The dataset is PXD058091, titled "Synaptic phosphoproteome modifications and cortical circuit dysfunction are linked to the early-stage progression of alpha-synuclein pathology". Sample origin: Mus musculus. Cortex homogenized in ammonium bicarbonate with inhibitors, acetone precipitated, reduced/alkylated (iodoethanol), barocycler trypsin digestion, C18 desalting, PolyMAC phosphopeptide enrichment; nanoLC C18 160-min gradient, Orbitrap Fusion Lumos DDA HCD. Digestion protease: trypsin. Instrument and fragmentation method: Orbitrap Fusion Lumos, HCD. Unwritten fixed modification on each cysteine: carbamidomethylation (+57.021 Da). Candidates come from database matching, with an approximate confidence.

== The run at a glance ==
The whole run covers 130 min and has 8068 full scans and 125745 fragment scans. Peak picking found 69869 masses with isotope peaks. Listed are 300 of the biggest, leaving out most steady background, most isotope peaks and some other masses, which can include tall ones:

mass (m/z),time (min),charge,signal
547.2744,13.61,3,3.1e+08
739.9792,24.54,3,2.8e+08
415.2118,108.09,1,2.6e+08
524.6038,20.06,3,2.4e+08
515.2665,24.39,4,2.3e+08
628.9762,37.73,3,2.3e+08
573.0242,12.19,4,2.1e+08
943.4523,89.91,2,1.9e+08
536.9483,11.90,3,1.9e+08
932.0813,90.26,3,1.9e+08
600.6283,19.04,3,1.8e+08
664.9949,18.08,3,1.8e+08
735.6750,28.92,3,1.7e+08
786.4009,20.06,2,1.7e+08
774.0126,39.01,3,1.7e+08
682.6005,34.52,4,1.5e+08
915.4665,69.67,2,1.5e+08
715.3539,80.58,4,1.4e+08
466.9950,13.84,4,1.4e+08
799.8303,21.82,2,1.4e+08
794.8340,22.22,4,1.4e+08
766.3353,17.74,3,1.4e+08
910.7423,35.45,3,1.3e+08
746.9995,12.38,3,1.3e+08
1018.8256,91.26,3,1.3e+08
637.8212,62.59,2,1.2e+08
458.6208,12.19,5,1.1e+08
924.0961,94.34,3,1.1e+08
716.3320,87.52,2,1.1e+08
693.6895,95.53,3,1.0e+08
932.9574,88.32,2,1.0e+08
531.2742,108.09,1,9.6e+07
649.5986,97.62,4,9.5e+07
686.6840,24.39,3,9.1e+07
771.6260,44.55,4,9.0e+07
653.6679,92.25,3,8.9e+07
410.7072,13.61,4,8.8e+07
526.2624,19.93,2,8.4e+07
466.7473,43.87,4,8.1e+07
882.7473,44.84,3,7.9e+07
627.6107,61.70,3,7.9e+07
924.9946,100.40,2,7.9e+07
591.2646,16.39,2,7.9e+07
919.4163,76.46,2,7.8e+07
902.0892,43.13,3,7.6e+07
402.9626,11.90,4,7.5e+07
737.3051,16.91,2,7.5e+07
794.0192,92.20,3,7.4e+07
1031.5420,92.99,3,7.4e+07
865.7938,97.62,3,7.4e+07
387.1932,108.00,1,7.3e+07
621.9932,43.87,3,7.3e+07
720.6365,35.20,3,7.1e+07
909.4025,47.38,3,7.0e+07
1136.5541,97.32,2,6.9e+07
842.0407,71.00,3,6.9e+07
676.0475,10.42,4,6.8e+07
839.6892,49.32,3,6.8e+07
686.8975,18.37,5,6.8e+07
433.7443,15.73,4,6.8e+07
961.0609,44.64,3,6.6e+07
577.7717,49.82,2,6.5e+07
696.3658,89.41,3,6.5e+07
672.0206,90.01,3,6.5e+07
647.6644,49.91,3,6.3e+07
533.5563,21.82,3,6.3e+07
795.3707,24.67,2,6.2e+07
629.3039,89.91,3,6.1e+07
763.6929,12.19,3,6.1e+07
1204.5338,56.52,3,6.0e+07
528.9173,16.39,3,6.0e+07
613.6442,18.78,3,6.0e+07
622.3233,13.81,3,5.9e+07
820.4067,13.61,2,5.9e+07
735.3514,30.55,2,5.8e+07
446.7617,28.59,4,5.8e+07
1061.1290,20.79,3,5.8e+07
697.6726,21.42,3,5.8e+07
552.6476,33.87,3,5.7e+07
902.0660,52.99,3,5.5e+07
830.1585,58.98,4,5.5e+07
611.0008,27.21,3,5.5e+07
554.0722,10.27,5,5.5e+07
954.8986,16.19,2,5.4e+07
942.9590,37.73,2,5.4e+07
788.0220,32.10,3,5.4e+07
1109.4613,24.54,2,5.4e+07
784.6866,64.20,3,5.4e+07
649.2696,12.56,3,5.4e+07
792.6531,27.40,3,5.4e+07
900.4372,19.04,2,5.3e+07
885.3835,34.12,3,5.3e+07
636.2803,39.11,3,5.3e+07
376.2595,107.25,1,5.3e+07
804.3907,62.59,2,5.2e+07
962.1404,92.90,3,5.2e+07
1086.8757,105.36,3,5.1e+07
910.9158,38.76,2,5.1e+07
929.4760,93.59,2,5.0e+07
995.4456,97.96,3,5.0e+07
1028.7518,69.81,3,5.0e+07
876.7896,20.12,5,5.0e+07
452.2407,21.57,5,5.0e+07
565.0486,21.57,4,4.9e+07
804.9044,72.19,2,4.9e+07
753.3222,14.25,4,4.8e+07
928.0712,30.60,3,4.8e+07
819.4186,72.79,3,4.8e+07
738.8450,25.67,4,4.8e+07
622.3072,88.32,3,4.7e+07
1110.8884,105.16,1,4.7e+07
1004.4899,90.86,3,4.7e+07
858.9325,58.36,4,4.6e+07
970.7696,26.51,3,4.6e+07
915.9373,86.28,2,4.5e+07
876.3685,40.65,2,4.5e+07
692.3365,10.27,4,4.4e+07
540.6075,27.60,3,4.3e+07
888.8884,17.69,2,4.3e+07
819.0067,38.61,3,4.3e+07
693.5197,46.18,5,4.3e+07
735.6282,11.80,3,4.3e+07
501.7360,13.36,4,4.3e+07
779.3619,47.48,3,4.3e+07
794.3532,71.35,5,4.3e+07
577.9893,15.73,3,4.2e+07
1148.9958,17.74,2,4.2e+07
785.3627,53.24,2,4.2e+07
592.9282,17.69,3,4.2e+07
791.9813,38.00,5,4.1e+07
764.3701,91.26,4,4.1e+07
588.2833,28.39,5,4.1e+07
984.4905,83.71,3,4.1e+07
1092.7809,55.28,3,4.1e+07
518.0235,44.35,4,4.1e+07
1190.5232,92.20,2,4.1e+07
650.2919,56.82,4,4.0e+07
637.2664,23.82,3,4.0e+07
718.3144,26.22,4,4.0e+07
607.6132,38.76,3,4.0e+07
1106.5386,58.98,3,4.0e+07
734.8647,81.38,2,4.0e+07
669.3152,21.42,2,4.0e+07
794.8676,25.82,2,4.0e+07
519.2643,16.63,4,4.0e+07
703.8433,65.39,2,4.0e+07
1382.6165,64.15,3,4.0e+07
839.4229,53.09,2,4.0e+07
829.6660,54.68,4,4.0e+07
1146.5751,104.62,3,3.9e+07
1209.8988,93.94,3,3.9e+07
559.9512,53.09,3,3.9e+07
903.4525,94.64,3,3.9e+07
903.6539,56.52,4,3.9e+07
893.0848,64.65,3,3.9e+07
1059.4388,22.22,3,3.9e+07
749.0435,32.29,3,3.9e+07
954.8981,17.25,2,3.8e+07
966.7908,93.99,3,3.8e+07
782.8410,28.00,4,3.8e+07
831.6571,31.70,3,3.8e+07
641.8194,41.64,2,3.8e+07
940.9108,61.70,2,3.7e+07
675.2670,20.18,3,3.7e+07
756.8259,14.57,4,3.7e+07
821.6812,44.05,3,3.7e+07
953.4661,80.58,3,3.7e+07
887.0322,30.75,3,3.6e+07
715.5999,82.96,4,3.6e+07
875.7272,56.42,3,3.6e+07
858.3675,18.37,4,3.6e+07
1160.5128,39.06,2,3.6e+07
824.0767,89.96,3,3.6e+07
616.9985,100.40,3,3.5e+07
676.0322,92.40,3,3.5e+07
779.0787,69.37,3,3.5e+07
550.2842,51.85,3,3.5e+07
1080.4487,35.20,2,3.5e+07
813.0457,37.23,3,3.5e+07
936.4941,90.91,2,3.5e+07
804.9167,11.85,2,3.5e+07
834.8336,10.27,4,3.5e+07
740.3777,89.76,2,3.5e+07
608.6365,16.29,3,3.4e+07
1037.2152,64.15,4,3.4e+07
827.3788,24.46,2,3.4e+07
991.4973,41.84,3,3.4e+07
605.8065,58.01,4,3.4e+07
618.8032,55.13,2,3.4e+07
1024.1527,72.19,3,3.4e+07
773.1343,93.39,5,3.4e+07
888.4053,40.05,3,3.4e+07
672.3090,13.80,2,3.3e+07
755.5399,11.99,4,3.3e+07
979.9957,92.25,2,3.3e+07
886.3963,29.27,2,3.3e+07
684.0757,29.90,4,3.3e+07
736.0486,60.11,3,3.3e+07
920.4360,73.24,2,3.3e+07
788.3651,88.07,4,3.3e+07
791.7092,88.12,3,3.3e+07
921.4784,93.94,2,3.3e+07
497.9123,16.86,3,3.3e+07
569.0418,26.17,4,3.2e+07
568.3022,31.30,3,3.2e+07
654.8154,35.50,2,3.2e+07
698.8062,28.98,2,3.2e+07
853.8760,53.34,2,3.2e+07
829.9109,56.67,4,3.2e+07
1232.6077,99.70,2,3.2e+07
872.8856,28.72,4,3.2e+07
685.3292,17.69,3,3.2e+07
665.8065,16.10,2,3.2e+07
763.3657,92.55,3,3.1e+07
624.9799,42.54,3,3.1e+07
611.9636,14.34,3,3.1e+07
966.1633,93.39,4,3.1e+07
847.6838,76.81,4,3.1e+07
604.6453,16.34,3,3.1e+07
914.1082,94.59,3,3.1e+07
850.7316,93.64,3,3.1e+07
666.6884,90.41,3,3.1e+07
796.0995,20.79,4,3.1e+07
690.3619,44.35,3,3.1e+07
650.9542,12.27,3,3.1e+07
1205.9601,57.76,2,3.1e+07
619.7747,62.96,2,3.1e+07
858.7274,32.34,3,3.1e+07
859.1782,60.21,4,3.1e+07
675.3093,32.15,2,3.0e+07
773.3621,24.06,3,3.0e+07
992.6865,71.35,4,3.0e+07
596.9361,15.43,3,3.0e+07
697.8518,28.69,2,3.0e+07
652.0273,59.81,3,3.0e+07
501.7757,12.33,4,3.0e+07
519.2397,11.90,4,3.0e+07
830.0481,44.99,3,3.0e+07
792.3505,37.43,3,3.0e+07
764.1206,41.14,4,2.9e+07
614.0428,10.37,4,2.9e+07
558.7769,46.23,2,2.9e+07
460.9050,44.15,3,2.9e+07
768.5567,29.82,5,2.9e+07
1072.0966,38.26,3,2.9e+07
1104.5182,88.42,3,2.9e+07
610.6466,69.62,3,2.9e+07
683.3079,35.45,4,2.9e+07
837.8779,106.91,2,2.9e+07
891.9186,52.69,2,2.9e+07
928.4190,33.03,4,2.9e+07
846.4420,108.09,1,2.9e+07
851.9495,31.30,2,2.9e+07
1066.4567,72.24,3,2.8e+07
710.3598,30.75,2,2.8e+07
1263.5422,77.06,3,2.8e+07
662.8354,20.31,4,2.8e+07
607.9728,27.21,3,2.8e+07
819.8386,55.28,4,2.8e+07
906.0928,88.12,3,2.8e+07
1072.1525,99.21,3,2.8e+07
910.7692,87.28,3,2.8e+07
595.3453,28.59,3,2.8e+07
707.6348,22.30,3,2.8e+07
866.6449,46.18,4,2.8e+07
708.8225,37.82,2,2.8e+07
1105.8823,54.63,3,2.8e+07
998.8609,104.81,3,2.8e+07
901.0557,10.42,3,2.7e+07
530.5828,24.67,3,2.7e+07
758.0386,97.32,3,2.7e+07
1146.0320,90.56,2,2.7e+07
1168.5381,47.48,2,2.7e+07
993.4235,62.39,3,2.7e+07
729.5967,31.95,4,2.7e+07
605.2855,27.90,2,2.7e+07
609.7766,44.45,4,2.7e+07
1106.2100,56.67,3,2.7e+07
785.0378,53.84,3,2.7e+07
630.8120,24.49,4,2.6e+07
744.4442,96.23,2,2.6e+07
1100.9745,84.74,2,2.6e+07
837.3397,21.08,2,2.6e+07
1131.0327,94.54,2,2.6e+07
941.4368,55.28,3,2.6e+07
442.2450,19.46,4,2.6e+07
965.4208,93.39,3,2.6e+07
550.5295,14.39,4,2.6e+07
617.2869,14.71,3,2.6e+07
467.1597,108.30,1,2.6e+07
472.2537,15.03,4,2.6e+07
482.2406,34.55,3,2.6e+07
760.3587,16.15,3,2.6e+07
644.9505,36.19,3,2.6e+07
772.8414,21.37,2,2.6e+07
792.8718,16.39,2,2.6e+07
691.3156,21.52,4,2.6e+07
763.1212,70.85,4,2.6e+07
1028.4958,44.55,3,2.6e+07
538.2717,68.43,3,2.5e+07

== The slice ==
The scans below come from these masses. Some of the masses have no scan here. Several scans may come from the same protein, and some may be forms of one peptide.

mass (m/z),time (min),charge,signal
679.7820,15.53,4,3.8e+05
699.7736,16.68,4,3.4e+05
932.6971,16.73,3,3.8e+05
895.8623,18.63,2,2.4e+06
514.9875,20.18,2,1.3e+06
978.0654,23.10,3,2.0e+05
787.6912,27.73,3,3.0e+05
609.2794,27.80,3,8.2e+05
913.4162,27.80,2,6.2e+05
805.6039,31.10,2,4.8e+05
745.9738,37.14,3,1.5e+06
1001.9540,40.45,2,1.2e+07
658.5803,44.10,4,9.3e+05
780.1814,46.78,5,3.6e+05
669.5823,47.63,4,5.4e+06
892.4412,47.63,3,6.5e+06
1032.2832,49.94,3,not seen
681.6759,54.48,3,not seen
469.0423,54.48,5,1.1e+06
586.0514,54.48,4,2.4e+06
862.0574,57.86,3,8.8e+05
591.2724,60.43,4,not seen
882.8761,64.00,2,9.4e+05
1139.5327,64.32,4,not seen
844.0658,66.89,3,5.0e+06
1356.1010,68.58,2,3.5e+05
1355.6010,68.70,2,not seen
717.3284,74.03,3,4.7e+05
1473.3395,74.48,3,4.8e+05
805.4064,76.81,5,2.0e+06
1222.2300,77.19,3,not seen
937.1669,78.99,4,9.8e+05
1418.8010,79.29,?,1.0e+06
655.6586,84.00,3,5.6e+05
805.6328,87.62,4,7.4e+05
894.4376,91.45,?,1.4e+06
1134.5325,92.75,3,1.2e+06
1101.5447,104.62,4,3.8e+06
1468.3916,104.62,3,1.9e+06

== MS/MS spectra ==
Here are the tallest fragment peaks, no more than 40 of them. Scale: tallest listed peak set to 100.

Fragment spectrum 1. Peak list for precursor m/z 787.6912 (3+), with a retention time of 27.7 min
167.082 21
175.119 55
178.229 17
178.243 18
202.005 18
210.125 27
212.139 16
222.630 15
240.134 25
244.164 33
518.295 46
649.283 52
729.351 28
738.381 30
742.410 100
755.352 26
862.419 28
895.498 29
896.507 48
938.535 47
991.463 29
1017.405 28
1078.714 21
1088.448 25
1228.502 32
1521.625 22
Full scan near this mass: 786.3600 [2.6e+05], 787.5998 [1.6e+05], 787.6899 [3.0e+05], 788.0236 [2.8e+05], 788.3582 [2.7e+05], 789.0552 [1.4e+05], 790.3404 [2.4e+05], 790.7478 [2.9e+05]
Plausible peptides:
1. STSASSHACQAAS[Phospho]PPVPAAASTPK (confidence 0.85)
2. other (confidence 0.15)
Interpreted peaks:
y8+	742.410
y10+	938.535
y11++	518.295
y2+	244.164
b13-H3PO4+	1228.502
b10+	1017.405
b11+	1088.448
int(PAA)	240.134

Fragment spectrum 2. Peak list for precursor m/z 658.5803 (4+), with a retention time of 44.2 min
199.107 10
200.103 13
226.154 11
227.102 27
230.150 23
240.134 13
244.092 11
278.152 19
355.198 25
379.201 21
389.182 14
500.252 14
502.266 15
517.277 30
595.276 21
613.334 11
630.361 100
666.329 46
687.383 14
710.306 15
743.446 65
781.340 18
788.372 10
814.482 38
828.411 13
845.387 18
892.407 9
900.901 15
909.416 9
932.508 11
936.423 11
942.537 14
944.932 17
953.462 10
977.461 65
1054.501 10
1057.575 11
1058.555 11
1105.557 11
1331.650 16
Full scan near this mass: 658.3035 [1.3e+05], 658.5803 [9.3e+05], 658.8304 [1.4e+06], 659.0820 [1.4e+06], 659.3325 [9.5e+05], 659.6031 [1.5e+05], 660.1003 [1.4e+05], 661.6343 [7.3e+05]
Plausible peptides:
1. KPYQLIAQDNEPEKPVADSETKM (confidence 0.99)
Interpreted peaks:
b5+	630.361
y9+	977.461
b6+	743.446
y12++	666.329
b7+	814.482
b4+	517.277
int(EP)	227.102
int(PEK)	355.198
int(TK)	230.150
y5+	595.276
y3+	379.201
y2+	278.152
y7+	781.340
y15++	845.387
y17++	944.932
y12+	1331.650
y6+	710.306
y16-NH3++	900.901
int(PYQL)	502.266
int(PYQ)	389.182
b4-NH3+	500.252
b8+	942.537
int(AQ)	200.103
b2+	226.154
b5-NH3+	613.334
y17-NH3++	936.423
b9+	1057.575
int(QD)	244.092
y10+	1105.557
int(EP-CO)	199.107
y16++	909.416

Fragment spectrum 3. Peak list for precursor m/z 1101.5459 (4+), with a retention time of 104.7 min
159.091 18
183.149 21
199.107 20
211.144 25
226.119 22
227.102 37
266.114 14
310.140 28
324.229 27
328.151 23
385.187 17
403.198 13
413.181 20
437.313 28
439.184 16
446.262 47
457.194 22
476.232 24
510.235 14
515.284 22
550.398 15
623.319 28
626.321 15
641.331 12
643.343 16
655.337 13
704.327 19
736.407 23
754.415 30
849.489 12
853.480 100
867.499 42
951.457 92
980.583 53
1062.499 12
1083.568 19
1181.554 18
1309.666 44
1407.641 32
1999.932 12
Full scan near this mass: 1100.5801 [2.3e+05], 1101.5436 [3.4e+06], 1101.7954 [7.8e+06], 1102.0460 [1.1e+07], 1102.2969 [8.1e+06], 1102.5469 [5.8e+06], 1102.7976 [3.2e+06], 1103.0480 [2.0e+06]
Plausible peptides:
1. EGPFPLILLPQFGGYWIEGTNHEISSLPETEPLQS[Phospho]PTTK (confidence 0.90)
Interpreted peaks:
y8-H3PO4+	853.480
y8+	951.457
b9+	980.583
y4+	446.262
y12-H3PO4+	1309.666
b8+	867.499
int(PE)	227.102
y12+	1407.641
b7+	754.415
int(PLIL)	437.313
b6-H2O+	623.319
int(PET-H2O)	310.140
int(PLI)	324.229
int(PL)	211.144
y8++	476.232
int(PET)	328.151
b7-H2O+	736.407
int(PETE)	457.194
y5-H3PO4+	515.284
int(PQ)	226.119
int(PL-CO)	183.149
int(PT)	199.107
b4-H2O+	413.181
y10-H3PO4+	1083.568
y12++	704.327
immonium W	159.091
y10+	1181.554
y6-H3PO4+	643.343
int(PLILL)	550.398
b3-H2O+	266.114
b5-H2O+	510.235
y12-H3PO4++	655.337
b6+	641.331
b8-H2O+	849.489
y9-H2O+	1062.499

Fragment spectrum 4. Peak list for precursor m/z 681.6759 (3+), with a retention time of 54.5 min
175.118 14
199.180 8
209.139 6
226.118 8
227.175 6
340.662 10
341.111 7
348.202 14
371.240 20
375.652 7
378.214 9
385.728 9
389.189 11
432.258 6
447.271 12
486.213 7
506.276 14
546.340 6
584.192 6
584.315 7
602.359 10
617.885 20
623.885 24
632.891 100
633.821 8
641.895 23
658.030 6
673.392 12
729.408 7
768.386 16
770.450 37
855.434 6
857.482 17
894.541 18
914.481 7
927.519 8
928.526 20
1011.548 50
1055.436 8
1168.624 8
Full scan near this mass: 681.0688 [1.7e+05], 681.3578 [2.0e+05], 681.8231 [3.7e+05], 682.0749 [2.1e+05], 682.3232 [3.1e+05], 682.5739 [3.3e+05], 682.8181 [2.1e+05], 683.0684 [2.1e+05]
Plausible peptides:
1. MDRT[Phospho]PPPPTLSPAAVTVGR (confidence 0.99)
Interpreted peaks:
y8+	770.450
y9+	857.482
y1+	175.118
y7+	673.392
b7-H3PO4++	389.189
b6-H3PO4++	340.662
y6+	602.359
y8++	385.728
b9-H2O+	1055.436
b4-H3PO4+	486.213
y4+	432.258
b4+	584.192

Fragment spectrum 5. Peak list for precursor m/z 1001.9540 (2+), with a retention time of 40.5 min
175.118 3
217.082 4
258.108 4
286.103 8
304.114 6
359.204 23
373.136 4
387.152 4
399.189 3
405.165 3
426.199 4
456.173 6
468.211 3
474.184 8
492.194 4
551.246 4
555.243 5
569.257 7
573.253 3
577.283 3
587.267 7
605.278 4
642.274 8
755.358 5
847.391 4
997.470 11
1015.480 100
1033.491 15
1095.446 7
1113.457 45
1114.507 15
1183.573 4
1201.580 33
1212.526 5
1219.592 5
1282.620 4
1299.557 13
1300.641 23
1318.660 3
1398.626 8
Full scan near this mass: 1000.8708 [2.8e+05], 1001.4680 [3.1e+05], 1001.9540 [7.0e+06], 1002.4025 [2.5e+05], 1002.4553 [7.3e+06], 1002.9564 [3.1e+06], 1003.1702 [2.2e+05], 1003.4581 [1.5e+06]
Plausible peptides:
1. TSSESIVSVPASSTSGS[Phospho]PSR (confidence 0.55)
2. TSSESIVSVPASSTS[Phospho]GSPSR (confidence 0.10)
3. TSSESIVSVPASS[Phospho]TSGSPSR (confidence 0.10)
4. TSSESIVSVPAS[Phospho]STSGSPSR (confidence 0.05)
5. other (confidence 0.20)
The doubt is over which residue is modified.
Interpreted peaks under the best match:
y11-H3PO4+	1015.480
y11+	1113.457
y13-H3PO4+	1201.580
y3+	359.204
y14-H3PO4+	1300.641
y13+	1299.557
int(SSE-H2O)	286.103
y14+	1398.626
b5-H2O+	474.184
b6-H2O+	587.267
y11-H2O+	1095.446
int(SSE)	304.114
y12+	1212.526
b4-H2O+	387.152
b5+	492.194
y9-H3PO4+	847.391
b6+	605.278
b3-H2O+	258.108
int(SE)	217.082
b4+	405.165
y1+	175.118
a6+	577.283

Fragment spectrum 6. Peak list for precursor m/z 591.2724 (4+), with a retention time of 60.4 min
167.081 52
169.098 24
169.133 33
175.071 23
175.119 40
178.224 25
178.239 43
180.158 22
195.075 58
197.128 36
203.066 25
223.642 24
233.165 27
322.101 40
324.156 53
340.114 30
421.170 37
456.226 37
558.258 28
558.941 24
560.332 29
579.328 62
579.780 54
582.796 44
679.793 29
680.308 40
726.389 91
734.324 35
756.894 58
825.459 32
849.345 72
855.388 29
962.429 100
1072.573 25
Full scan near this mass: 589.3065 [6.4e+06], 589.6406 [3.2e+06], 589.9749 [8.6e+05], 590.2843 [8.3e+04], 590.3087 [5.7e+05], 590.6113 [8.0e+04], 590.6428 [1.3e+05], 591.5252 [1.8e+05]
Plausible peptides:
1. DSFDDRGPSLNPVLDYDHGSR (confidence 0.90)
Interpreted peaks:
y8+	962.429
y7+	849.345
y10++	579.780
y1+	175.119
y4+	456.226
y6+	734.324
b2+	203.066
a2+	175.071

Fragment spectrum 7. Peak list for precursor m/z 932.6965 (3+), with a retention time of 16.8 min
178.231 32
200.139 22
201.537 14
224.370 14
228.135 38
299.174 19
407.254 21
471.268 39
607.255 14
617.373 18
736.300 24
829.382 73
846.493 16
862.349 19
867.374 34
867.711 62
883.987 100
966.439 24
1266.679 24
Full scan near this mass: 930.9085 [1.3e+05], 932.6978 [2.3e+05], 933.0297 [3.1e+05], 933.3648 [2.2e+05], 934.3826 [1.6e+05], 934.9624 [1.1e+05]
Plausible peptides:
1. LHRIET[Phospho]DEES[Phospho]CDNAHGDADQPAR (confidence 0.60)
2. other (confidence 0.40)
Interpreted peaks:
y8+	829.382
y4+	471.268
y9+	966.439
b3+	407.254

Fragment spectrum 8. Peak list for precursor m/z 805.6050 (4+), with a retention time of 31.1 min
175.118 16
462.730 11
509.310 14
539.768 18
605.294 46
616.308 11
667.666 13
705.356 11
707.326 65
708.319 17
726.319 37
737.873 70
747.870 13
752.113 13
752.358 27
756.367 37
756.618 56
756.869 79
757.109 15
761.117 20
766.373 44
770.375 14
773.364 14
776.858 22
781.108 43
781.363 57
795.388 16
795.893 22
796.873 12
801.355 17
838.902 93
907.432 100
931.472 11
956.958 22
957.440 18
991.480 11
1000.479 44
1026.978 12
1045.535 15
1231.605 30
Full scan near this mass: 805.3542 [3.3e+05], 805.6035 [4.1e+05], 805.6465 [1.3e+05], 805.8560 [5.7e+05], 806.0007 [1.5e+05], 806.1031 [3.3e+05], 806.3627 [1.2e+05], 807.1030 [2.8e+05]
Plausible peptides:
1. GSES[Phospho]GRST[Phospho]PSLSVHSDSRPPSSTYQQAPR as its M+1 isotope (confidence 0.20)
2. GS[Phospho]ESGRST[Phospho]PSLSVHSDSRPPSSTYQQAPR as its M+1 isotope (confidence 0.20)
3. GSESGRS[Phospho]T[Phospho]PSLSVHSDSRPPSSTYQQAPR as its M+1 isotope (confidence 0.10)
4. GSES[Phospho]GRS[Phospho]TPSLSVHSDSRPPSSTYQQAPR as its M+1 isotope (confidence 0.05)
5. other (confidence 0.45)
The doubt is over which residue is modified.
Interpreted peaks under the best match:
y16++	907.432
y15++	838.902
y13++	737.873
y16+++	605.294
y18++	1000.479
y21+++	766.373
y11+	1231.605
y17++	956.958
y14++ iso1	795.893
y1+	175.118
y14++	795.388
y11++	616.308
y18-H2O++	991.480

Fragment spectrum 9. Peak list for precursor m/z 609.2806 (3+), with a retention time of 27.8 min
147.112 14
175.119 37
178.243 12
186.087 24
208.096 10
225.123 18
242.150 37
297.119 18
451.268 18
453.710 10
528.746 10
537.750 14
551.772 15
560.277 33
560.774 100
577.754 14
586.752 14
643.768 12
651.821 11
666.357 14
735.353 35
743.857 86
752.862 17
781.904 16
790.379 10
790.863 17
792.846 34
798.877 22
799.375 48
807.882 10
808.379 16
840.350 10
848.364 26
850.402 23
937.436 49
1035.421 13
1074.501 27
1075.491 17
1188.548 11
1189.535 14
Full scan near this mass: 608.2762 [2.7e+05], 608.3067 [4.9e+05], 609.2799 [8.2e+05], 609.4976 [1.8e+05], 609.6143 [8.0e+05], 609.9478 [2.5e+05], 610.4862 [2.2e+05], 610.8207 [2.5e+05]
Plausible peptides:
1. IQGQLNHSDS[Phospho]SQYIR (confidence 0.95)
Interpreted peaks:
y13-H3PO4++	743.857
y8-H3PO4+	937.436
y1+	175.119
b2+	242.150
y13++	792.846
y9-H3PO4+	1074.501
y14-NH3++	848.364
int(QG)	186.087
y7-H3PO4+	850.402
b2-NH3+	225.123
y3+	451.268
y14-H3PO4++ iso1	808.379
y9++	586.752
y5+	666.357
y9-H3PO4++	537.750
y8+	1035.421
y10++	643.768
y10-H3PO4+	1188.548
y14-H3PO4++	807.882

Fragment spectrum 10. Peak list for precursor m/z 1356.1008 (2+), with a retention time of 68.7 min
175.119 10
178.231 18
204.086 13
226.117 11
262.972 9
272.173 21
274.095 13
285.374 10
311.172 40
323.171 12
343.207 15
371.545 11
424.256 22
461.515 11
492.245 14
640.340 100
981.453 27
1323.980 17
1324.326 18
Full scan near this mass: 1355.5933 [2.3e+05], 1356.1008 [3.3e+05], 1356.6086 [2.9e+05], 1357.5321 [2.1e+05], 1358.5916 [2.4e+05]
Plausible peptides:
1. GAIYSIPISEDGGGGSST[Phospho]PEDPAEAPR as its M+1 isotope (confidence 0.30)
2. GAIYSIPISEDGGGGSS[Phospho]TPEDPAEAPR as its M+1 isotope (confidence 0.10)
3. GAIYSIPISEDGGGGS[Phospho]STPEDPAEAPR as its M+1 isotope (confidence 0.10)
4. other (confidence 0.50)
The doubt is over which residue is modified.
Interpreted peaks under the best match:
y6+	640.340
y9+	981.453
y2+	272.173
y3+	343.207
b5+	492.245
y1+	175.119

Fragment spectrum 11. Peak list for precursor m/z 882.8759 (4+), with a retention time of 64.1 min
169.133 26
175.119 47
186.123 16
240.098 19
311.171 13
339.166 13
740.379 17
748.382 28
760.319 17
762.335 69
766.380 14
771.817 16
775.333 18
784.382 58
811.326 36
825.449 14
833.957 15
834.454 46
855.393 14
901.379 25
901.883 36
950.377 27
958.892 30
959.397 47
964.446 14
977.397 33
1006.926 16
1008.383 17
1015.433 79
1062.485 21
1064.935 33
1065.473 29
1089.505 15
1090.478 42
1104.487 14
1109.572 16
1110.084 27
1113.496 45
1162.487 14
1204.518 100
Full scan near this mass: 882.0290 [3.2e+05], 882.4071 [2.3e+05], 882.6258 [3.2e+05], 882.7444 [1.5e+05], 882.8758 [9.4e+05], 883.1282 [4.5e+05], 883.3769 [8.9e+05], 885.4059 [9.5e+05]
Plausible peptides:
1. DSFDDRGPSLNPVLDYDHGSRS[Phospho]QESGYYDR as its M+1 isotope (confidence 0.40)
2. DSFDDRGPSLNPVLDYDHGS[Phospho]RSQESGYYDR as its M+1 isotope (confidence 0.35)
3. DSFDDRGPSLNPVLDYDHGSRSQES[Phospho]GYYDR as its M+1 isotope (confidence 0.15)
The doubt is over which residue is modified.
Interpreted peaks under the best match:
b11+	1204.518
y17-H3PO4++	1015.433
y13-H3PO4++	762.335
y1+	175.119
b9-H2O+	959.397
y19-H3PO4++	1113.496
b10+	1090.478
y13++	811.326
y15-H3PO4++ iso1	901.883
b9+	977.397
y16-H3PO4++	958.892
y15++	950.377
y15-H3PO4++	901.379
a10+	1062.485
y19+++	775.333
y6+	760.319
y19++	1162.487
int(NPV)	311.171

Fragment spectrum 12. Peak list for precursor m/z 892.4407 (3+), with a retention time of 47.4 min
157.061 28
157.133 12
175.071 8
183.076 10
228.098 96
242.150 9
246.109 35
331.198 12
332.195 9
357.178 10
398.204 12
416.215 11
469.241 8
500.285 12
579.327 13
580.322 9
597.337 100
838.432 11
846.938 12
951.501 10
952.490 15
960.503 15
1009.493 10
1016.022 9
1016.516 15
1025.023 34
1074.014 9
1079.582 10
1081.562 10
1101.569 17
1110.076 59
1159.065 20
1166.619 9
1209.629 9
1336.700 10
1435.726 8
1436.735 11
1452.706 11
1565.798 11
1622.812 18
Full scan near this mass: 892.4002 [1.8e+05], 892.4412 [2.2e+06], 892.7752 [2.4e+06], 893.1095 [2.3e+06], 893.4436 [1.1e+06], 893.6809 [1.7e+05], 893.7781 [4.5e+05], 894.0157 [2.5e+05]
Plausible peptides:
1. SSAIGIENIQEVQEKRES[Phospho]PPAGQK (confidence 0.99)
Interpreted peaks:
y6+	597.337
b3-H2O+	228.098
y20-H3PO4++	1110.076
b3+	246.109
y18-H3PO4++	1025.023
b2-H2O+	157.061
y20++	1159.065
y17-H3PO4++	960.503
b5-H2O+	398.204
y5+	500.285
y15-H3PO4++	846.938
b5+	416.215
int(IEN)	357.178
y9-H3PO4+	951.501
y19-H3PO4++	1081.562
y17++	1009.493
y12-H3PO4+	1336.700
y21-H3PO4++	1166.619
y3+	332.195
int(IQ)	242.150
y18++	1074.014
b2+	175.071

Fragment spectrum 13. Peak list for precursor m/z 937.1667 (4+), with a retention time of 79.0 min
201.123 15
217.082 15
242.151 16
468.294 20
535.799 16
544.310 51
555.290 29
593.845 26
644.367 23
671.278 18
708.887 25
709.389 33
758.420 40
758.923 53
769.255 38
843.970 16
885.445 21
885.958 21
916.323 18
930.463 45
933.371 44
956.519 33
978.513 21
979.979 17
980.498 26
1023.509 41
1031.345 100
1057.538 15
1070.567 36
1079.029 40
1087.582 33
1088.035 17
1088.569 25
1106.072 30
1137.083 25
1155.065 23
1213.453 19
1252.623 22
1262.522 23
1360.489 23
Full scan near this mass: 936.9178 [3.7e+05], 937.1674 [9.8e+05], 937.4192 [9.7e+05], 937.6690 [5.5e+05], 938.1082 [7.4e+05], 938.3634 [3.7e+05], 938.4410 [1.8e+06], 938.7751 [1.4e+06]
Plausible peptides:
1. RGS[Phospho]DASDFDISEIQSVCS[Phospho]DVETVPQTHRPVPR as its M+1 isotope (confidence 0.60)
2. RGSDAS[Phospho]DFDISEIQSVCS[Phospho]DVETVPQTHRPVPR as its M+1 isotope (confidence 0.20)
3. RGS[Phospho]DASDFDISEIQS[Phospho]VCSDVETVPQTHRPVPR as its M+1 isotope (confidence 0.05)
4. other (confidence 0.15)
The doubt is over which residue is modified.
Interpreted peaks under the best match:
b9+	1031.345
y13++ iso1	758.923
y9++	544.310
y16-H3PO4++	930.463
b9-H3PO4+	933.371
y18-H3PO4++	1023.509
y13++	758.420
b7+	769.255
y12++ iso1	709.389
y10++	593.845
y12++	708.887
b12+	1360.489
y11++	644.367
b12-H3PO4+	1262.522
y4+	468.294
b11-H2O+	1213.453
b8+	916.323
b7-H3PO4+	671.278
y9-NH3++	535.799
int(IQ)	242.151
int(IS)	201.123
int(SE)	217.082

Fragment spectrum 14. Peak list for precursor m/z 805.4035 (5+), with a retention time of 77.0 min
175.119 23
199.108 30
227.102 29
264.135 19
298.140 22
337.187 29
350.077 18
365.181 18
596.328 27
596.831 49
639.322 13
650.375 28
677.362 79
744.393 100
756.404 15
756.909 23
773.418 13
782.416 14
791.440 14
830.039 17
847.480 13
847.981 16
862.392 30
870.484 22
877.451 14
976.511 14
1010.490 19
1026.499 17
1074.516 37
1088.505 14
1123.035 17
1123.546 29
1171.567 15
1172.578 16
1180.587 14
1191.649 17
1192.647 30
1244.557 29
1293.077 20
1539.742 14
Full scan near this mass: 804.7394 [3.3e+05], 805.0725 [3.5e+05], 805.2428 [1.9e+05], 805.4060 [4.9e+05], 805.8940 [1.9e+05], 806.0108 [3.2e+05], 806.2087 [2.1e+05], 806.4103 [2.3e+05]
Plausible peptides:
1. GPGS[Phospho]PVKVIHQPPLPPPPPPYNHPHQFCPPGSMLLR (confidence 0.90)
Interpreted peaks:
b14++	744.393
y18++	1074.516
y19++ iso1	1123.546
y1+	175.119
y8+	870.484
y19++	1123.035
y20++	1171.567
y7-NH3+	756.404
y13+	1539.742
b11+	1180.587
b12++	639.322

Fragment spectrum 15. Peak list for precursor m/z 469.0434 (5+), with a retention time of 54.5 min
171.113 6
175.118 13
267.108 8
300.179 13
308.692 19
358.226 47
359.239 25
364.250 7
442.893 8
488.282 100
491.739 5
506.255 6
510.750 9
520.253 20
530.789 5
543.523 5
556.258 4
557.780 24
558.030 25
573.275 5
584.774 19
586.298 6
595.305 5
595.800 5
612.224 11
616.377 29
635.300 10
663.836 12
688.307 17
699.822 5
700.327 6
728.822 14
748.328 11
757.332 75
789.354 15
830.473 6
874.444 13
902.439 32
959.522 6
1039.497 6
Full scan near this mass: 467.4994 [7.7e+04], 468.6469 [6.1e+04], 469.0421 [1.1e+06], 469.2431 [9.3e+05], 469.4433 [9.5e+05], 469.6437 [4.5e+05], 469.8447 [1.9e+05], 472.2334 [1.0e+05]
Plausible peptides:
1. LGLMRDDTLHETEDVKEAIR (confidence 0.99)
Interpreted peaks:
y4+	488.282
y6++	358.226
b8+	902.439
y5+	616.377
y3+	359.239
y5++	308.692
y5-NH3++	300.179
a8+	874.444
y1+	175.118
y11++	663.836
int(HE)	267.108
y11+++	442.893
b2+	171.113
y10-H2O++	586.298
y8+	959.522
y7+	830.473
y9++	530.789
y10++	595.305

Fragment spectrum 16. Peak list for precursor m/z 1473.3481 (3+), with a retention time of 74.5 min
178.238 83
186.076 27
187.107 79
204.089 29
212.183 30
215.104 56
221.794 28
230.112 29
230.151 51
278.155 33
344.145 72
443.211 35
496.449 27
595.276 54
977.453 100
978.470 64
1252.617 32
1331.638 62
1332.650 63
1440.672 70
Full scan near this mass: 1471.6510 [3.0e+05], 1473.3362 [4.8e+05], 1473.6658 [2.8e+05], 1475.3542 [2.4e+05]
Plausible peptides:
1. DVEMGNS[Phospho]VIEENEMKKPYQLIAQDNEPEKPVADSETKM as its M+2 isotope (confidence 0.40)
2. DVEMGNS[Phospho]VIEENEMKKPYQLIAQDN[Deamidated]EPEKPVADSETKM as its M+1 isotope (confidence 0.05)
3. other (confidence 0.55)
Either deamidation, or the instrument picked a heavier isotope.
Interpreted peaks under the best match:
y9+	977.453
a2+	187.107
b3+	344.145
y12+ iso1	1332.650
y12+	1331.638
b2+	215.104
y5+	595.276
int(TK)	230.151
y2+	278.155

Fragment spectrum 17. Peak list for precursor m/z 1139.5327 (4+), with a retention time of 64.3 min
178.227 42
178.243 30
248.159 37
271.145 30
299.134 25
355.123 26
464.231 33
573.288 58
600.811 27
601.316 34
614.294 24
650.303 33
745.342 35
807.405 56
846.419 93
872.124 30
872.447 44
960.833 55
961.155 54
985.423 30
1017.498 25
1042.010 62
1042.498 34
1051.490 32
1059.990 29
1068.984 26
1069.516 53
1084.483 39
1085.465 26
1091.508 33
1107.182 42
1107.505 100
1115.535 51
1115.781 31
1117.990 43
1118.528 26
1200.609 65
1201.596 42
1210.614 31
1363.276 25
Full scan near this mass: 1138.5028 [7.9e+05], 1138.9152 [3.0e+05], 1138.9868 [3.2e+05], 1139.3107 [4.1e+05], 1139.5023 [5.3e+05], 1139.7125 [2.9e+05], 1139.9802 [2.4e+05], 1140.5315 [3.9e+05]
Plausible peptides:
1. NRDVEMGNS[Phospho]VIEENEMKKPYQLIAQDNEPEKPVADSETK (confidence 0.50)
2. NRDVEMGNSVIEENEMKKPY[Phospho]QLIAQDNEPEKPVADSETK (confidence 0.10)
3. other (confidence 0.40)
The doubt is over which residue is modified.
Interpreted peaks under the best match:
y8+	846.419
y11+	1200.609
b10-H3PO4+	1084.483
y2+	248.159
b6+	745.342
y11++ iso1	601.316
y4+	464.231
y6+	650.303
b9-H3PO4+	985.423
y11++	600.811
b5-NH3++	299.134
b5+	614.294

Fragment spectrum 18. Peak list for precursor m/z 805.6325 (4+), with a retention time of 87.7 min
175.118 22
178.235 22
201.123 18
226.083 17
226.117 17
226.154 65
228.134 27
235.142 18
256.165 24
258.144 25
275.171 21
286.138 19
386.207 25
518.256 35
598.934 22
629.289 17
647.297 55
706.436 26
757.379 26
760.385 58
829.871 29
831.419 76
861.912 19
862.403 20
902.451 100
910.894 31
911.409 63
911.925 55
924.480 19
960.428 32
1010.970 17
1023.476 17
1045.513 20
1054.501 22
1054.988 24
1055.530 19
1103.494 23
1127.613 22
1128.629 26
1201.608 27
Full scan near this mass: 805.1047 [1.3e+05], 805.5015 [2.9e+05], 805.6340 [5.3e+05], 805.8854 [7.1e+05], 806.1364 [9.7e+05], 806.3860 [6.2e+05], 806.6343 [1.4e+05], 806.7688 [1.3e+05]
Plausible peptides:
1. KPSEDEKGFKDTS[Phospho]QYVVGELAALENEQK (confidence 0.35)
2. KPS[Phospho]EDEKGFKDTSQYVVGELAALENEQK (confidence 0.35)
3. KPSEDEKGFKDT[Phospho]SQYVVGELAALENEQK (confidence 0.15)
4. other (confidence 0.15)
The doubt is over which residue is modified.
Interpreted peaks under the best match:
y8+	902.451
y7+	831.419
b2+	226.154
y6+	760.385
y5+	647.297
y4+	518.256
b16++	960.428
b15++	910.894
y11+	1201.608
y2-NH3+	258.144
y3-H2O+	386.207
int(VVG)	256.165
y2+	275.171
b15-H3PO4++	861.912
int(VGE)	286.138
y5-H2O+	629.289

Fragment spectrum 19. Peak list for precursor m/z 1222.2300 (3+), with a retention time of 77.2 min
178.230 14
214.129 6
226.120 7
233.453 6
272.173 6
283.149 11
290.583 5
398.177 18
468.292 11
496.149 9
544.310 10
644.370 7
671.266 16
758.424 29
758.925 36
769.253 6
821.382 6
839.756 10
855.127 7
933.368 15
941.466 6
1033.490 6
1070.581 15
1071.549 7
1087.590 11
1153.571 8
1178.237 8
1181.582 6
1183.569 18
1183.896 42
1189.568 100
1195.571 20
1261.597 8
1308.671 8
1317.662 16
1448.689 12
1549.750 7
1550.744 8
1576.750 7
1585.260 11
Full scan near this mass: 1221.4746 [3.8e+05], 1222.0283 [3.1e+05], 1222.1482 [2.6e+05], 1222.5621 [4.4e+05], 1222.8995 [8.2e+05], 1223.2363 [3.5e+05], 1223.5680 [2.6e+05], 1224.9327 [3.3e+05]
Plausible peptides:
1. RGS[Phospho]DASDFDISEIQSVCSDVETVPQTHRPVPR (confidence 0.90)
Interpreted peaks:
parent-H3PO4+++	1189.568
y13++ iso1	758.925
y13++	758.424
b4-H3PO4+	398.177
y23++	1317.662
b7-H3PO4+	671.266
y9-NH3+	1070.581
b9-H3PO4+	933.368
y25++	1448.689
y28++	1585.260
y9+	1087.590
b3-H3PO4+	283.149
y4+	468.292
y9++	544.310
b4+	496.149
y23-H2O++	1308.671
int(PQ)	226.120
y11++	644.370
y27++	1549.750
y28-NH3++	1576.750
b2+	214.129
b7+	769.253
y2+	272.173

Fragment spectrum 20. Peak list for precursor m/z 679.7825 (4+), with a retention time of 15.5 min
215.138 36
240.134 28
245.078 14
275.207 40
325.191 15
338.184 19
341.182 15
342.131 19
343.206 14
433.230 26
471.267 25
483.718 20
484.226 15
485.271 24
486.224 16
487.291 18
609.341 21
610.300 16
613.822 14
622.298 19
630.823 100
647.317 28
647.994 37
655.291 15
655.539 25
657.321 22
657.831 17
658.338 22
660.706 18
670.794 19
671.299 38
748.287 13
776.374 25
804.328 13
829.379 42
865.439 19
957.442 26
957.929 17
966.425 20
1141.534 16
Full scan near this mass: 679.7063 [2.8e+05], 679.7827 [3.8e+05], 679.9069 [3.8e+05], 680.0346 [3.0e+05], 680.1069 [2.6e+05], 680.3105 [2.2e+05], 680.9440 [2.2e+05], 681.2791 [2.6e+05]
Plausible peptides:
1. LHRIETDEES[Phospho]CDNAHGDADQPAR (confidence 0.90)
Interpreted peaks:
y8+	829.379
b7++	433.230
parent-H3PO4++++ iso1	655.539
y4+	471.267
y6+	657.321
y9+	966.425
y9++	483.718
b7+	865.439
b5++	325.191
parent-H3PO4++++	655.291
y3+	343.206
y14-H3PO4++	748.287

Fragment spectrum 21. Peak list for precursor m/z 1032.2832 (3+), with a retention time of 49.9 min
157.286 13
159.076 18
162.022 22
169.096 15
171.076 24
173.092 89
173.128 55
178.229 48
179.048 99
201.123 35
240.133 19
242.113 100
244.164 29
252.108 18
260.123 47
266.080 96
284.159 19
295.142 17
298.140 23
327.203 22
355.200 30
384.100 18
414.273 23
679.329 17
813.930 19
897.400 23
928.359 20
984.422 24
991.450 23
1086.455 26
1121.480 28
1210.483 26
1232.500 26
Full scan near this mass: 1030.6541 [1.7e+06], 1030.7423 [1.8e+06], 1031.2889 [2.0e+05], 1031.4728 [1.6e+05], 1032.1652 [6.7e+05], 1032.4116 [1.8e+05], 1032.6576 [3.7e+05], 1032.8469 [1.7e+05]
Plausible peptides: unassigned

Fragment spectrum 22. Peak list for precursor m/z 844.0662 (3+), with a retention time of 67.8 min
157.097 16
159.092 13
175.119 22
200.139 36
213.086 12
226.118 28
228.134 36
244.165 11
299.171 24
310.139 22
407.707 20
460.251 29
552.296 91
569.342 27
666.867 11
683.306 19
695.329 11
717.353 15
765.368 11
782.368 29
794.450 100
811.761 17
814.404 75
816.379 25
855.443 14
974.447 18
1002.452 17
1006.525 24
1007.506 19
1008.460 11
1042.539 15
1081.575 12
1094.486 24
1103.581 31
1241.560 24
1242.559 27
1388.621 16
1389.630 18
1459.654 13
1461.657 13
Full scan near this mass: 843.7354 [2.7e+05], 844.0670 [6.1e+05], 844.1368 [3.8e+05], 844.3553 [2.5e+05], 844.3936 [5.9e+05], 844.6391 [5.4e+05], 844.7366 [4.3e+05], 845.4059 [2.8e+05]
Plausible peptides:
1. GAPAPS[Phospho]PPTS[Phospho]PPPLPPDPQPSPLR (confidence 0.70)
2. GAPAPS[Phospho]PPT[Phospho]SPPPLPPDPQPSPLR (confidence 0.10)
3. GAPAPSPPT[Phospho]S[Phospho]PPPLPPDPQPSPLR (confidence 0.10)
The doubt is over which residue is modified.
Interpreted peaks under the best match:
y7+	794.450
y10++	552.296
y4-NH3++	228.134
y10+	1103.581
b3+	226.118
y5+	569.342
y9+	1006.525
y1+	175.119
int(PPD)	310.139

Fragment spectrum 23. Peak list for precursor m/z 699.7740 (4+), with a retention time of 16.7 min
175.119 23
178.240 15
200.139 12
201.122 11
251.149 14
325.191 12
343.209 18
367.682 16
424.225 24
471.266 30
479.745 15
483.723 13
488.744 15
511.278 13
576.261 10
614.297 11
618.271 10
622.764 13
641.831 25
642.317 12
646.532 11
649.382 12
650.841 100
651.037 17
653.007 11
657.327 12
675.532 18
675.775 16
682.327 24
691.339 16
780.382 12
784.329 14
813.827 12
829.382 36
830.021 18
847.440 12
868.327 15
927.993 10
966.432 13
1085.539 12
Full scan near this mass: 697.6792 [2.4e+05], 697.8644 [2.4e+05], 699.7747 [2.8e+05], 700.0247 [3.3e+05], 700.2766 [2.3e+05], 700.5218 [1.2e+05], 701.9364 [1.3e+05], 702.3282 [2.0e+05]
Compared with scan 20, this peptide measures about 79.97 Da heavier. Shared peaks include that scan's b5++, y3+, y4+, y6+, y8+, y9+ and y9++.
Plausible peptides:
1. LHRIET[Phospho]DEES[Phospho]CDNAHGDADQPAR (confidence 0.99)
Interpreted peaks:
y8+	829.382
y4+	471.266
b7-H3PO4++	424.225
y1+	175.119
y3+	343.209
b8-H3PO4++	488.744
b2+	251.149
y9+	966.432
y9++	483.723
b5++	325.191
y6+	657.327
b5+	649.382
b7-H3PO4+	847.440
y11++	576.261

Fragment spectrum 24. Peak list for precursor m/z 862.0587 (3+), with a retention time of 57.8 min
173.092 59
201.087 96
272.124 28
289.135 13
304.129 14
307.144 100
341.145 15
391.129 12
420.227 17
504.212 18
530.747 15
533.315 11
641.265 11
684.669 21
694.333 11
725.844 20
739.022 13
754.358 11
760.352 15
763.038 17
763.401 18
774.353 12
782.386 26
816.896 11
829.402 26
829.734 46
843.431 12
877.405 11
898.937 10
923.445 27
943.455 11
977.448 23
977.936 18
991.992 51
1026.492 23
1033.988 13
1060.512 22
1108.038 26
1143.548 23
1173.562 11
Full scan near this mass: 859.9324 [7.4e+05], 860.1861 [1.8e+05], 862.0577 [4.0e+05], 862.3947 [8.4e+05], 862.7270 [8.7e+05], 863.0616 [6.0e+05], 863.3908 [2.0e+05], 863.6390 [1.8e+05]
Plausible peptides:
1. AEAYS[Phospho]PAENREILHCTEIICK (confidence 0.99)
Interpreted peaks:
y2+	307.144
b2+	201.087
a2+	173.092
y16++	991.992
parent-H3PO4+++ iso1	829.734
b3+	272.124
y7+	923.445
parent-H3PO4+++	829.402
b14-H3PO4++	782.386
y18-H3PO4++	1108.038
y17-H3PO4++	1026.492
b17-H3PO4++	977.448
y19-H3PO4++	1143.548
y8+	1060.512
y6+	763.401
b5-H3PO4+	504.212
y3+	420.227
y8++	530.747
b18-H3PO4++	1033.988
y2-H2O+	289.135
y13++	843.431
int(CTE)	391.129
y4+	533.315
y15++	943.455
y9+	1173.562
y14-H2O++	898.937

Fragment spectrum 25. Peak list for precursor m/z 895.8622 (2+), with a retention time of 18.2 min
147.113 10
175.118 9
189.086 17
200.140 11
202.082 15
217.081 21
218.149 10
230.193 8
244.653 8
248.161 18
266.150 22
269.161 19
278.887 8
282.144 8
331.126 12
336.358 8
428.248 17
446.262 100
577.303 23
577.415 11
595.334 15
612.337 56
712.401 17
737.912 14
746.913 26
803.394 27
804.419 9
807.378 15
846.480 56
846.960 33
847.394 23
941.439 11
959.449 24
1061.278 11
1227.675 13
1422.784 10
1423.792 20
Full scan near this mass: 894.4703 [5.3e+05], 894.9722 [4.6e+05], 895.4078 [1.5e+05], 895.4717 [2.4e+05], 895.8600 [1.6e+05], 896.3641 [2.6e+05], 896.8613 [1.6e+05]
Plausible peptides:
1. SENSSTQSS[Phospho]PEMPTTK (confidence 0.75)
2. SENSSTQS[Phospho]SPEMPTTK (confidence 0.20)
The doubt is over which residue is modified.
Interpreted peaks under the best match:
y4+	446.262
y7+	803.394
y9-H3PO4+	959.449
y5+	577.303
b2+	217.081
y2+	248.161
y4-H2O+	428.248
a2+	189.086
b3+	331.126
y1+	147.113

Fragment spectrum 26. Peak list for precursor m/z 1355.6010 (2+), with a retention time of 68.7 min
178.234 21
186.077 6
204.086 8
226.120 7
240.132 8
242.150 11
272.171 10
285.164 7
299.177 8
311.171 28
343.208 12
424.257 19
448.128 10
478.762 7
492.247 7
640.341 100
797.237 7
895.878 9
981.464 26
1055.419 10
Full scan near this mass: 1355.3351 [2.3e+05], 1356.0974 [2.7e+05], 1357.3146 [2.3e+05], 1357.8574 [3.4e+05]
Plausible peptides:
1. GAIYSIPISEDGGGGSST[Phospho]PEDPAEAPR (confidence 0.30)
2. GAIYSIPISEDGGGGSS[Phospho]TPEDPAEAPR (confidence 0.10)
3. GAIYSIPISEDGGGGS[Phospho]STPEDPAEAPR (confidence 0.10)
4. GAIYSIPIS[Phospho]EDGGGGSSTPEDPAEAPR (confidence 0.05)
5. other (confidence 0.45)
The doubt is over which residue is modified.
Interpreted peaks under the best match:
y6+	640.341
y9+	981.464
y3+	343.208
b3+	242.150
y2+	272.171
b5+	492.247

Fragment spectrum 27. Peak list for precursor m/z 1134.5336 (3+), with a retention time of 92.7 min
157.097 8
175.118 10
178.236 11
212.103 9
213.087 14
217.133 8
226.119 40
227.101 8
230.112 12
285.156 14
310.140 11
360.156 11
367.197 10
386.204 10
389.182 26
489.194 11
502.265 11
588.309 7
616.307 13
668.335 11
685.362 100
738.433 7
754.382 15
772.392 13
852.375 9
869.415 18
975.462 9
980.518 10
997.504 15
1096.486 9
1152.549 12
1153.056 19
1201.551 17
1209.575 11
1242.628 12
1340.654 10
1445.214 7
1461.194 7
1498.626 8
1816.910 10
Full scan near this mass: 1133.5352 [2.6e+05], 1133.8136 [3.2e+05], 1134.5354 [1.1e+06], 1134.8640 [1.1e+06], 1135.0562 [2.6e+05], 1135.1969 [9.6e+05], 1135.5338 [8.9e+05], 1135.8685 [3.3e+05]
Plausible peptides:
1. GVQTPQYLNPFDEPETFVMIKDS[Phospho]PPQSTR (confidence 0.90)
Interpreted peaks:
y6+	685.362
int(PQY)	389.182
y8-H3PO4+	869.415
y9-H3PO4+	997.504
y7-H3PO4+	754.382
b3+	285.156
int(PQYLN)	616.307
int(PFDE)	489.194
b21-NH3++	1209.575
y6-NH3+	668.335
int(PFD)	360.156
int(PQYL)	502.265
y1+	175.118
b4+	386.204
b2+	157.097
y5+	588.309

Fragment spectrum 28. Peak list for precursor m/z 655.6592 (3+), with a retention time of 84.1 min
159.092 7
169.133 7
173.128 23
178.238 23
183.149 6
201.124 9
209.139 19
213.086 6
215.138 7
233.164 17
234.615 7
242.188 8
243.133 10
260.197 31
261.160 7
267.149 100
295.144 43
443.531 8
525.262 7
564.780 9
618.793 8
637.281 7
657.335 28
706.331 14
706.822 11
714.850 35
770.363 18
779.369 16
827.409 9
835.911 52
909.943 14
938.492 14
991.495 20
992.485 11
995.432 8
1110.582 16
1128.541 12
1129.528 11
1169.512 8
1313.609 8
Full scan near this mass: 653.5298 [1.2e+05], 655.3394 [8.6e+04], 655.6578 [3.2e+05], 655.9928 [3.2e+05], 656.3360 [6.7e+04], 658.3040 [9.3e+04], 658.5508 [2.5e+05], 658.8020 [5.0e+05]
Plausible peptides: unidentified

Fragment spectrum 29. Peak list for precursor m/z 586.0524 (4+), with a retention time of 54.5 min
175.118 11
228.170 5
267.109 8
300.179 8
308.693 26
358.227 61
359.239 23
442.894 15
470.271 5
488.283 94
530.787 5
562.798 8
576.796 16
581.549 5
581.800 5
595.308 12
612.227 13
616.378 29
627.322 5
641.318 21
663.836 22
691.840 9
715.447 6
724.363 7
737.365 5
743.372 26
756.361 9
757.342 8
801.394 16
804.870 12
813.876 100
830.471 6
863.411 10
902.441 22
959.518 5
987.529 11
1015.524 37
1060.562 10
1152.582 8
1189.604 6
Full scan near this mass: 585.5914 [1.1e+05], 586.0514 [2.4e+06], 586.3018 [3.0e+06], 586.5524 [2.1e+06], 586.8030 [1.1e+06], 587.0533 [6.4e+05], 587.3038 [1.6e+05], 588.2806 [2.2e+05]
The same neutral mass as scan 15, in a different charge state and at about the same time. Shared peaks include that scan's y5++, y6++, y7+, y8+, y9++, y10++, y11++ and y11+++.
Plausible peptides:
1. LGLMRDDTLHETEDVKEAIR (confidence 0.99)
Interpreted peaks:
b14++	813.876
y4+	488.283
y6++	358.227
b9+	1015.524
y5+	616.378
y5++	308.693
y19+++	743.372
y3+	359.239
y11++	663.836
b8+	902.441
b11++	641.318
b10++	576.796
b7+	801.394
y11+++	442.894
b14-H2O++	804.870
y10++	595.308
y1+	175.118
a9+	987.529
y9+	1060.562
b15++	863.411
b12++	691.840
b13++	756.361
y5-NH3++	300.179
int(HE)	267.109
b10+	1152.582
y18+++	724.363
y10+	1189.604
y7+	830.471
y6+	715.447
y4-H2O+	470.271
y8+	959.518
y9++	530.787
parent-NH3++++	581.800
int(VK)	228.170
parent-H2O++++	581.549

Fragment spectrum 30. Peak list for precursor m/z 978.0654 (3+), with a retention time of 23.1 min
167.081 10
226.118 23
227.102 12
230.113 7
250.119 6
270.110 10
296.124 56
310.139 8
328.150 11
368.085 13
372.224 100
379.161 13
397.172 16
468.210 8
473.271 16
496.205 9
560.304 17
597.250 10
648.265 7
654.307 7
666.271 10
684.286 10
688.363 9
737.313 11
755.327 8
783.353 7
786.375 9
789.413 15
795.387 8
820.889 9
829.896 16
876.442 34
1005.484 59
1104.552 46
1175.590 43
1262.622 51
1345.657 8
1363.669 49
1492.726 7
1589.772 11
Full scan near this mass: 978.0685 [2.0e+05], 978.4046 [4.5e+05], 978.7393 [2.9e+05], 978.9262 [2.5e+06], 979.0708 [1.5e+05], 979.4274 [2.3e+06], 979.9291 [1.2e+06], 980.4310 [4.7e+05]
Plausible peptides:
1. EPESGPGSGDEAGGLPQGHS[Phospho]GT[Phospho]LMMAFR (confidence 0.30)
2. EPES[Phospho]GPGSGDEAGGLPQGHSGT[Phospho]LMMAFR (confidence 0.10)
3. EPES[Phospho]GPGSGDEAGGLPQGHS[Phospho]GTLMMAFR (confidence 0.10)
4. EPESGPGS[Phospho]GDEAGGLPQGHSGT[Phospho]LMMAFR (confidence 0.05)
5. other (confidence 0.45)
The doubt is over which residue is modified.
Interpreted peaks under the best match:
b2+	227.102
y5++	328.150
b6+	597.250

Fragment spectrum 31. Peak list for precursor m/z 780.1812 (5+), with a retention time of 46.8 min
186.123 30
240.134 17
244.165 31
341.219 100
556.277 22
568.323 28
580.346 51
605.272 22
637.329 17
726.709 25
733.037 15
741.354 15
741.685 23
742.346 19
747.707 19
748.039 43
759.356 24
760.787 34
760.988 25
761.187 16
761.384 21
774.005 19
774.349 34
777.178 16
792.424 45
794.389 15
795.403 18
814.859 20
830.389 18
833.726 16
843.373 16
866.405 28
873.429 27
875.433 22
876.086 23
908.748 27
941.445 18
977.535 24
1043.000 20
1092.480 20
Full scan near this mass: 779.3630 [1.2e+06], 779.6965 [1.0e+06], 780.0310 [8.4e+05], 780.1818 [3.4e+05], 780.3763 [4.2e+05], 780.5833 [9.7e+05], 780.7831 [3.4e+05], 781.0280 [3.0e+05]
Plausible peptides:
1. LSRGS[Phospho]IDREDGSFQGPTGNQHIYQPVGKPDPAAPPK (confidence 0.45)
2. LS[Phospho]RGSIDREDGSFQGPTGNQHIYQPVGKPDPAAPPK (confidence 0.40)
3. other (confidence 0.15)
The doubt is over which residue is modified.
Interpreted peaks under the best match:
y3+	341.219
y6+	580.346
y8+	792.424
y2+	244.165
int(GK)	186.123
b24+++	908.748
y10+	977.535
b10-H3PO4++	556.277
b10++	605.272
b14++	814.859
b20-H3PO4++	1043.000
b21+++	774.005
int(PAA)	240.134
b15++	843.373
b15-H3PO4++	794.389

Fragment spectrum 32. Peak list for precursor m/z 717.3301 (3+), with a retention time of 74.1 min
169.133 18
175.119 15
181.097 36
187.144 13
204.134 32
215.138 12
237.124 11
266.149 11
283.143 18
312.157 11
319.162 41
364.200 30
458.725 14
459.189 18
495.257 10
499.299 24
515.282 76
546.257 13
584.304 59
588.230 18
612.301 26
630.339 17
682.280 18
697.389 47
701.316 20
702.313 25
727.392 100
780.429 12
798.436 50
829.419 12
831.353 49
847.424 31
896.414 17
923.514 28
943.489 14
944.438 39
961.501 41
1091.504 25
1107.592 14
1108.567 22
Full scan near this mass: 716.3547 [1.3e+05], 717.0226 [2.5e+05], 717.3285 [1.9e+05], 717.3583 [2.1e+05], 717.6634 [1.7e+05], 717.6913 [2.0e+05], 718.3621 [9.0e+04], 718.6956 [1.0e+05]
Plausible peptides:
1. RLGT[Phospho]HWDIFLMIT[Phospho]AGMK (confidence 0.50)
2. other (confidence 0.50)
Interpreted peaks:
b6+	831.353
b8-H3PO4+	961.501
y8+	944.438
y9+	1091.504
b9-H3PO4+	1108.567
y9++	546.257

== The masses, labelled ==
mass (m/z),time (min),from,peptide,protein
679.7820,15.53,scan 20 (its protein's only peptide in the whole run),LHRIETDEES[Phospho]CDNAHGDADQPAR,Rsf1 (rests on one peptide)
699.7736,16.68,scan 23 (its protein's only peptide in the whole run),LHRIET[Phospho]DEES[Phospho]CDNAHGDADQPAR,Rsf1 (rests on one peptide)
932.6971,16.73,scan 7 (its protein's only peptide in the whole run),LHRIET[Phospho]DEES[Phospho]CDNAHGDADQPAR (uncertain),"Rsf1, if the peptide is right (rests on one peptide)"
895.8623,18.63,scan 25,SENSSTQSS[Phospho]PEMPTTK (site uncertain),Rap1gap
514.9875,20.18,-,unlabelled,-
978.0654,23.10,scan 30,EPESGPGSGDEAGGLPQGHS[Phospho]GT[Phospho]LMMAFR (only a guess),"Iqsec3, if the peptide is right"
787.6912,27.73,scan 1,STSASSHACQAAS[Phospho]PPVPAAASTPK,Dst
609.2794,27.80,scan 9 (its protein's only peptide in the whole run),IQGQLNHSDS[Phospho]SQYIR,Evi5l (rests on one peptide)
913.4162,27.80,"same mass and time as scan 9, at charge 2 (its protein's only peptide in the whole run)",IQGQLNHSDS[Phospho]SQYIR,Evi5l (rests on one peptide)
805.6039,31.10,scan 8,GSES[Phospho]GRST[Phospho]PSLSVHSDSRPPSSTYQQAPR as its M+1 isotope (only a guess),"Ablim2, if the peptide is right"
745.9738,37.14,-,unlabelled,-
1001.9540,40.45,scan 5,TSSESIVSVPASSTSGS[Phospho]PSR (site uncertain),Ablim2
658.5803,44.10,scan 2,KPYQLIAQDNEPEKPVADSETKM,Slc1a3
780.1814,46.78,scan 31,LSRGS[Phospho]IDREDGSFQGPTGNQHIYQPVGKPDPAAPPK (site uncertain),Ptk2
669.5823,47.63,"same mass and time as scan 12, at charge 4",SSAIGIENIQEVQEKRES[Phospho]PPAGQK,Rap1gap
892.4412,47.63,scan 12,SSAIGIENIQEVQEKRES[Phospho]PPAGQK,Rap1gap
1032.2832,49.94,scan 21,unlabelled,-
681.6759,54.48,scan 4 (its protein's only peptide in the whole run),MDRT[Phospho]PPPPTLSPAAVTVGR,Phc3 (rests on one peptide)
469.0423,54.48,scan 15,LGLMRDDTLHETEDVKEAIR,Uqcrb
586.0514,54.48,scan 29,LGLMRDDTLHETEDVKEAIR,Uqcrb
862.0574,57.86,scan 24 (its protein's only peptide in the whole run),AEAYS[Phospho]PAENREILHCTEIICK,Abcd2 (rests on one peptide)
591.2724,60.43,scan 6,DSFDDRGPSLNPVLDYDHGSR,Matr3
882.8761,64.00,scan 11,DSFDDRGPSLNPVLDYDHGSRS[Phospho]QESGYYDR as its M+1 isotope (site uncertain),Matr3
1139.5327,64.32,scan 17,NRDVEMGNS[Phospho]VIEENEMKKPYQLIAQDNEPEKPVADSETK (only a guess),"Slc1a3, if the peptide is right"
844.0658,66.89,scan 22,GAPAPS[Phospho]PPTS[Phospho]PPPLPPDPQPSPLR (site uncertain),Iqsec3
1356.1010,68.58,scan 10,GAIYSIPISEDGGGGSST[Phospho]PEDPAEAPR as its M+1 isotope (only a guess),"Bcan, if the peptide is right"
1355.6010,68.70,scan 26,GAIYSIPISEDGGGGSST[Phospho]PEDPAEAPR (only a guess),"Bcan, if the peptide is right"
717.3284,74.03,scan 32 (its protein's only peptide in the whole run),RLGT[Phospho]HWDIFLMIT[Phospho]AGMK (only a guess),"Pcnx2, if the peptide is right (rests on one peptide)"
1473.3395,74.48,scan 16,DVEMGNS[Phospho]VIEENEMKKPYQLIAQDNEPEKPVADSETKM as its M+2 isotope (only a guess),"Slc1a3, if the peptide is right"
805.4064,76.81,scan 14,GPGS[Phospho]PVKVIHQPPLPPPPPPYNHPHQFCPPGSMLLR,Iqsec3
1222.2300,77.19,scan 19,RGS[Phospho]DASDFDISEIQSVCSDVETVPQTHRPVPR,Dst
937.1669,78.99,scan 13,RGS[Phospho]DASDFDISEIQSVCS[Phospho]DVETVPQTHRPVPR as its M+1 isotope (site uncertain),Dst
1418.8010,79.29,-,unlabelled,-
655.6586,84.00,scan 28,unlabelled,-
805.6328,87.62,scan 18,KPSEDEKGFKDTS[Phospho]QYVVGELAALENEQK (site uncertain),Ehbp1
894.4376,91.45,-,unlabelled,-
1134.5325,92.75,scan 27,GVQTPQYLNPFDEPETFVMIKDS[Phospho]PPQSTR,Ehbp1
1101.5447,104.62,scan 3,EGPFPLILLPQFGGYWIEGTNHEISSLPETEPLQS[Phospho]PTTK,Rap1gap
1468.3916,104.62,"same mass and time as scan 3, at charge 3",EGPFPLILLPQFGGYWIEGTNHEISSLPETEPLQS[Phospho]PTTK,Rap1gap

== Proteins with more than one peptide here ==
- Scans 1, 13 and 19: 2 peptides of Dystonin (Dst, Q91ZU6). These scans cover residues 7242-7265 and 7331-7362 of its 7393 residues.
- Scans 3, 12 and 25: 3 peptides of Rap1 GTPase-activating protein 1 (Rap1gap, A2ALS5). These scans cover residues 40-78, 498-521 and 534-549 of its 663 residues.
- Scans 6 and 11: 2 peptides of Matrin-3 (Matr3, Q8K310). These scans cover residues 187-216 of its 846 residues.
- Scans 14 and 22: 2 peptides of IQ motif and SEC7 domain-containing protein 3 (Iqsec3, Q3TES0). These scans cover residues 1063-1086 and 1149-1184 of its 1195 residues. Scan 30 may belong here too.
- Scans 18 and 27: 2 peptides of EH domain-binding protein 1 (Ehbp1, Q69ZW3). These scans cover residues 313-341 and 1059-1086 of its 1231 residues.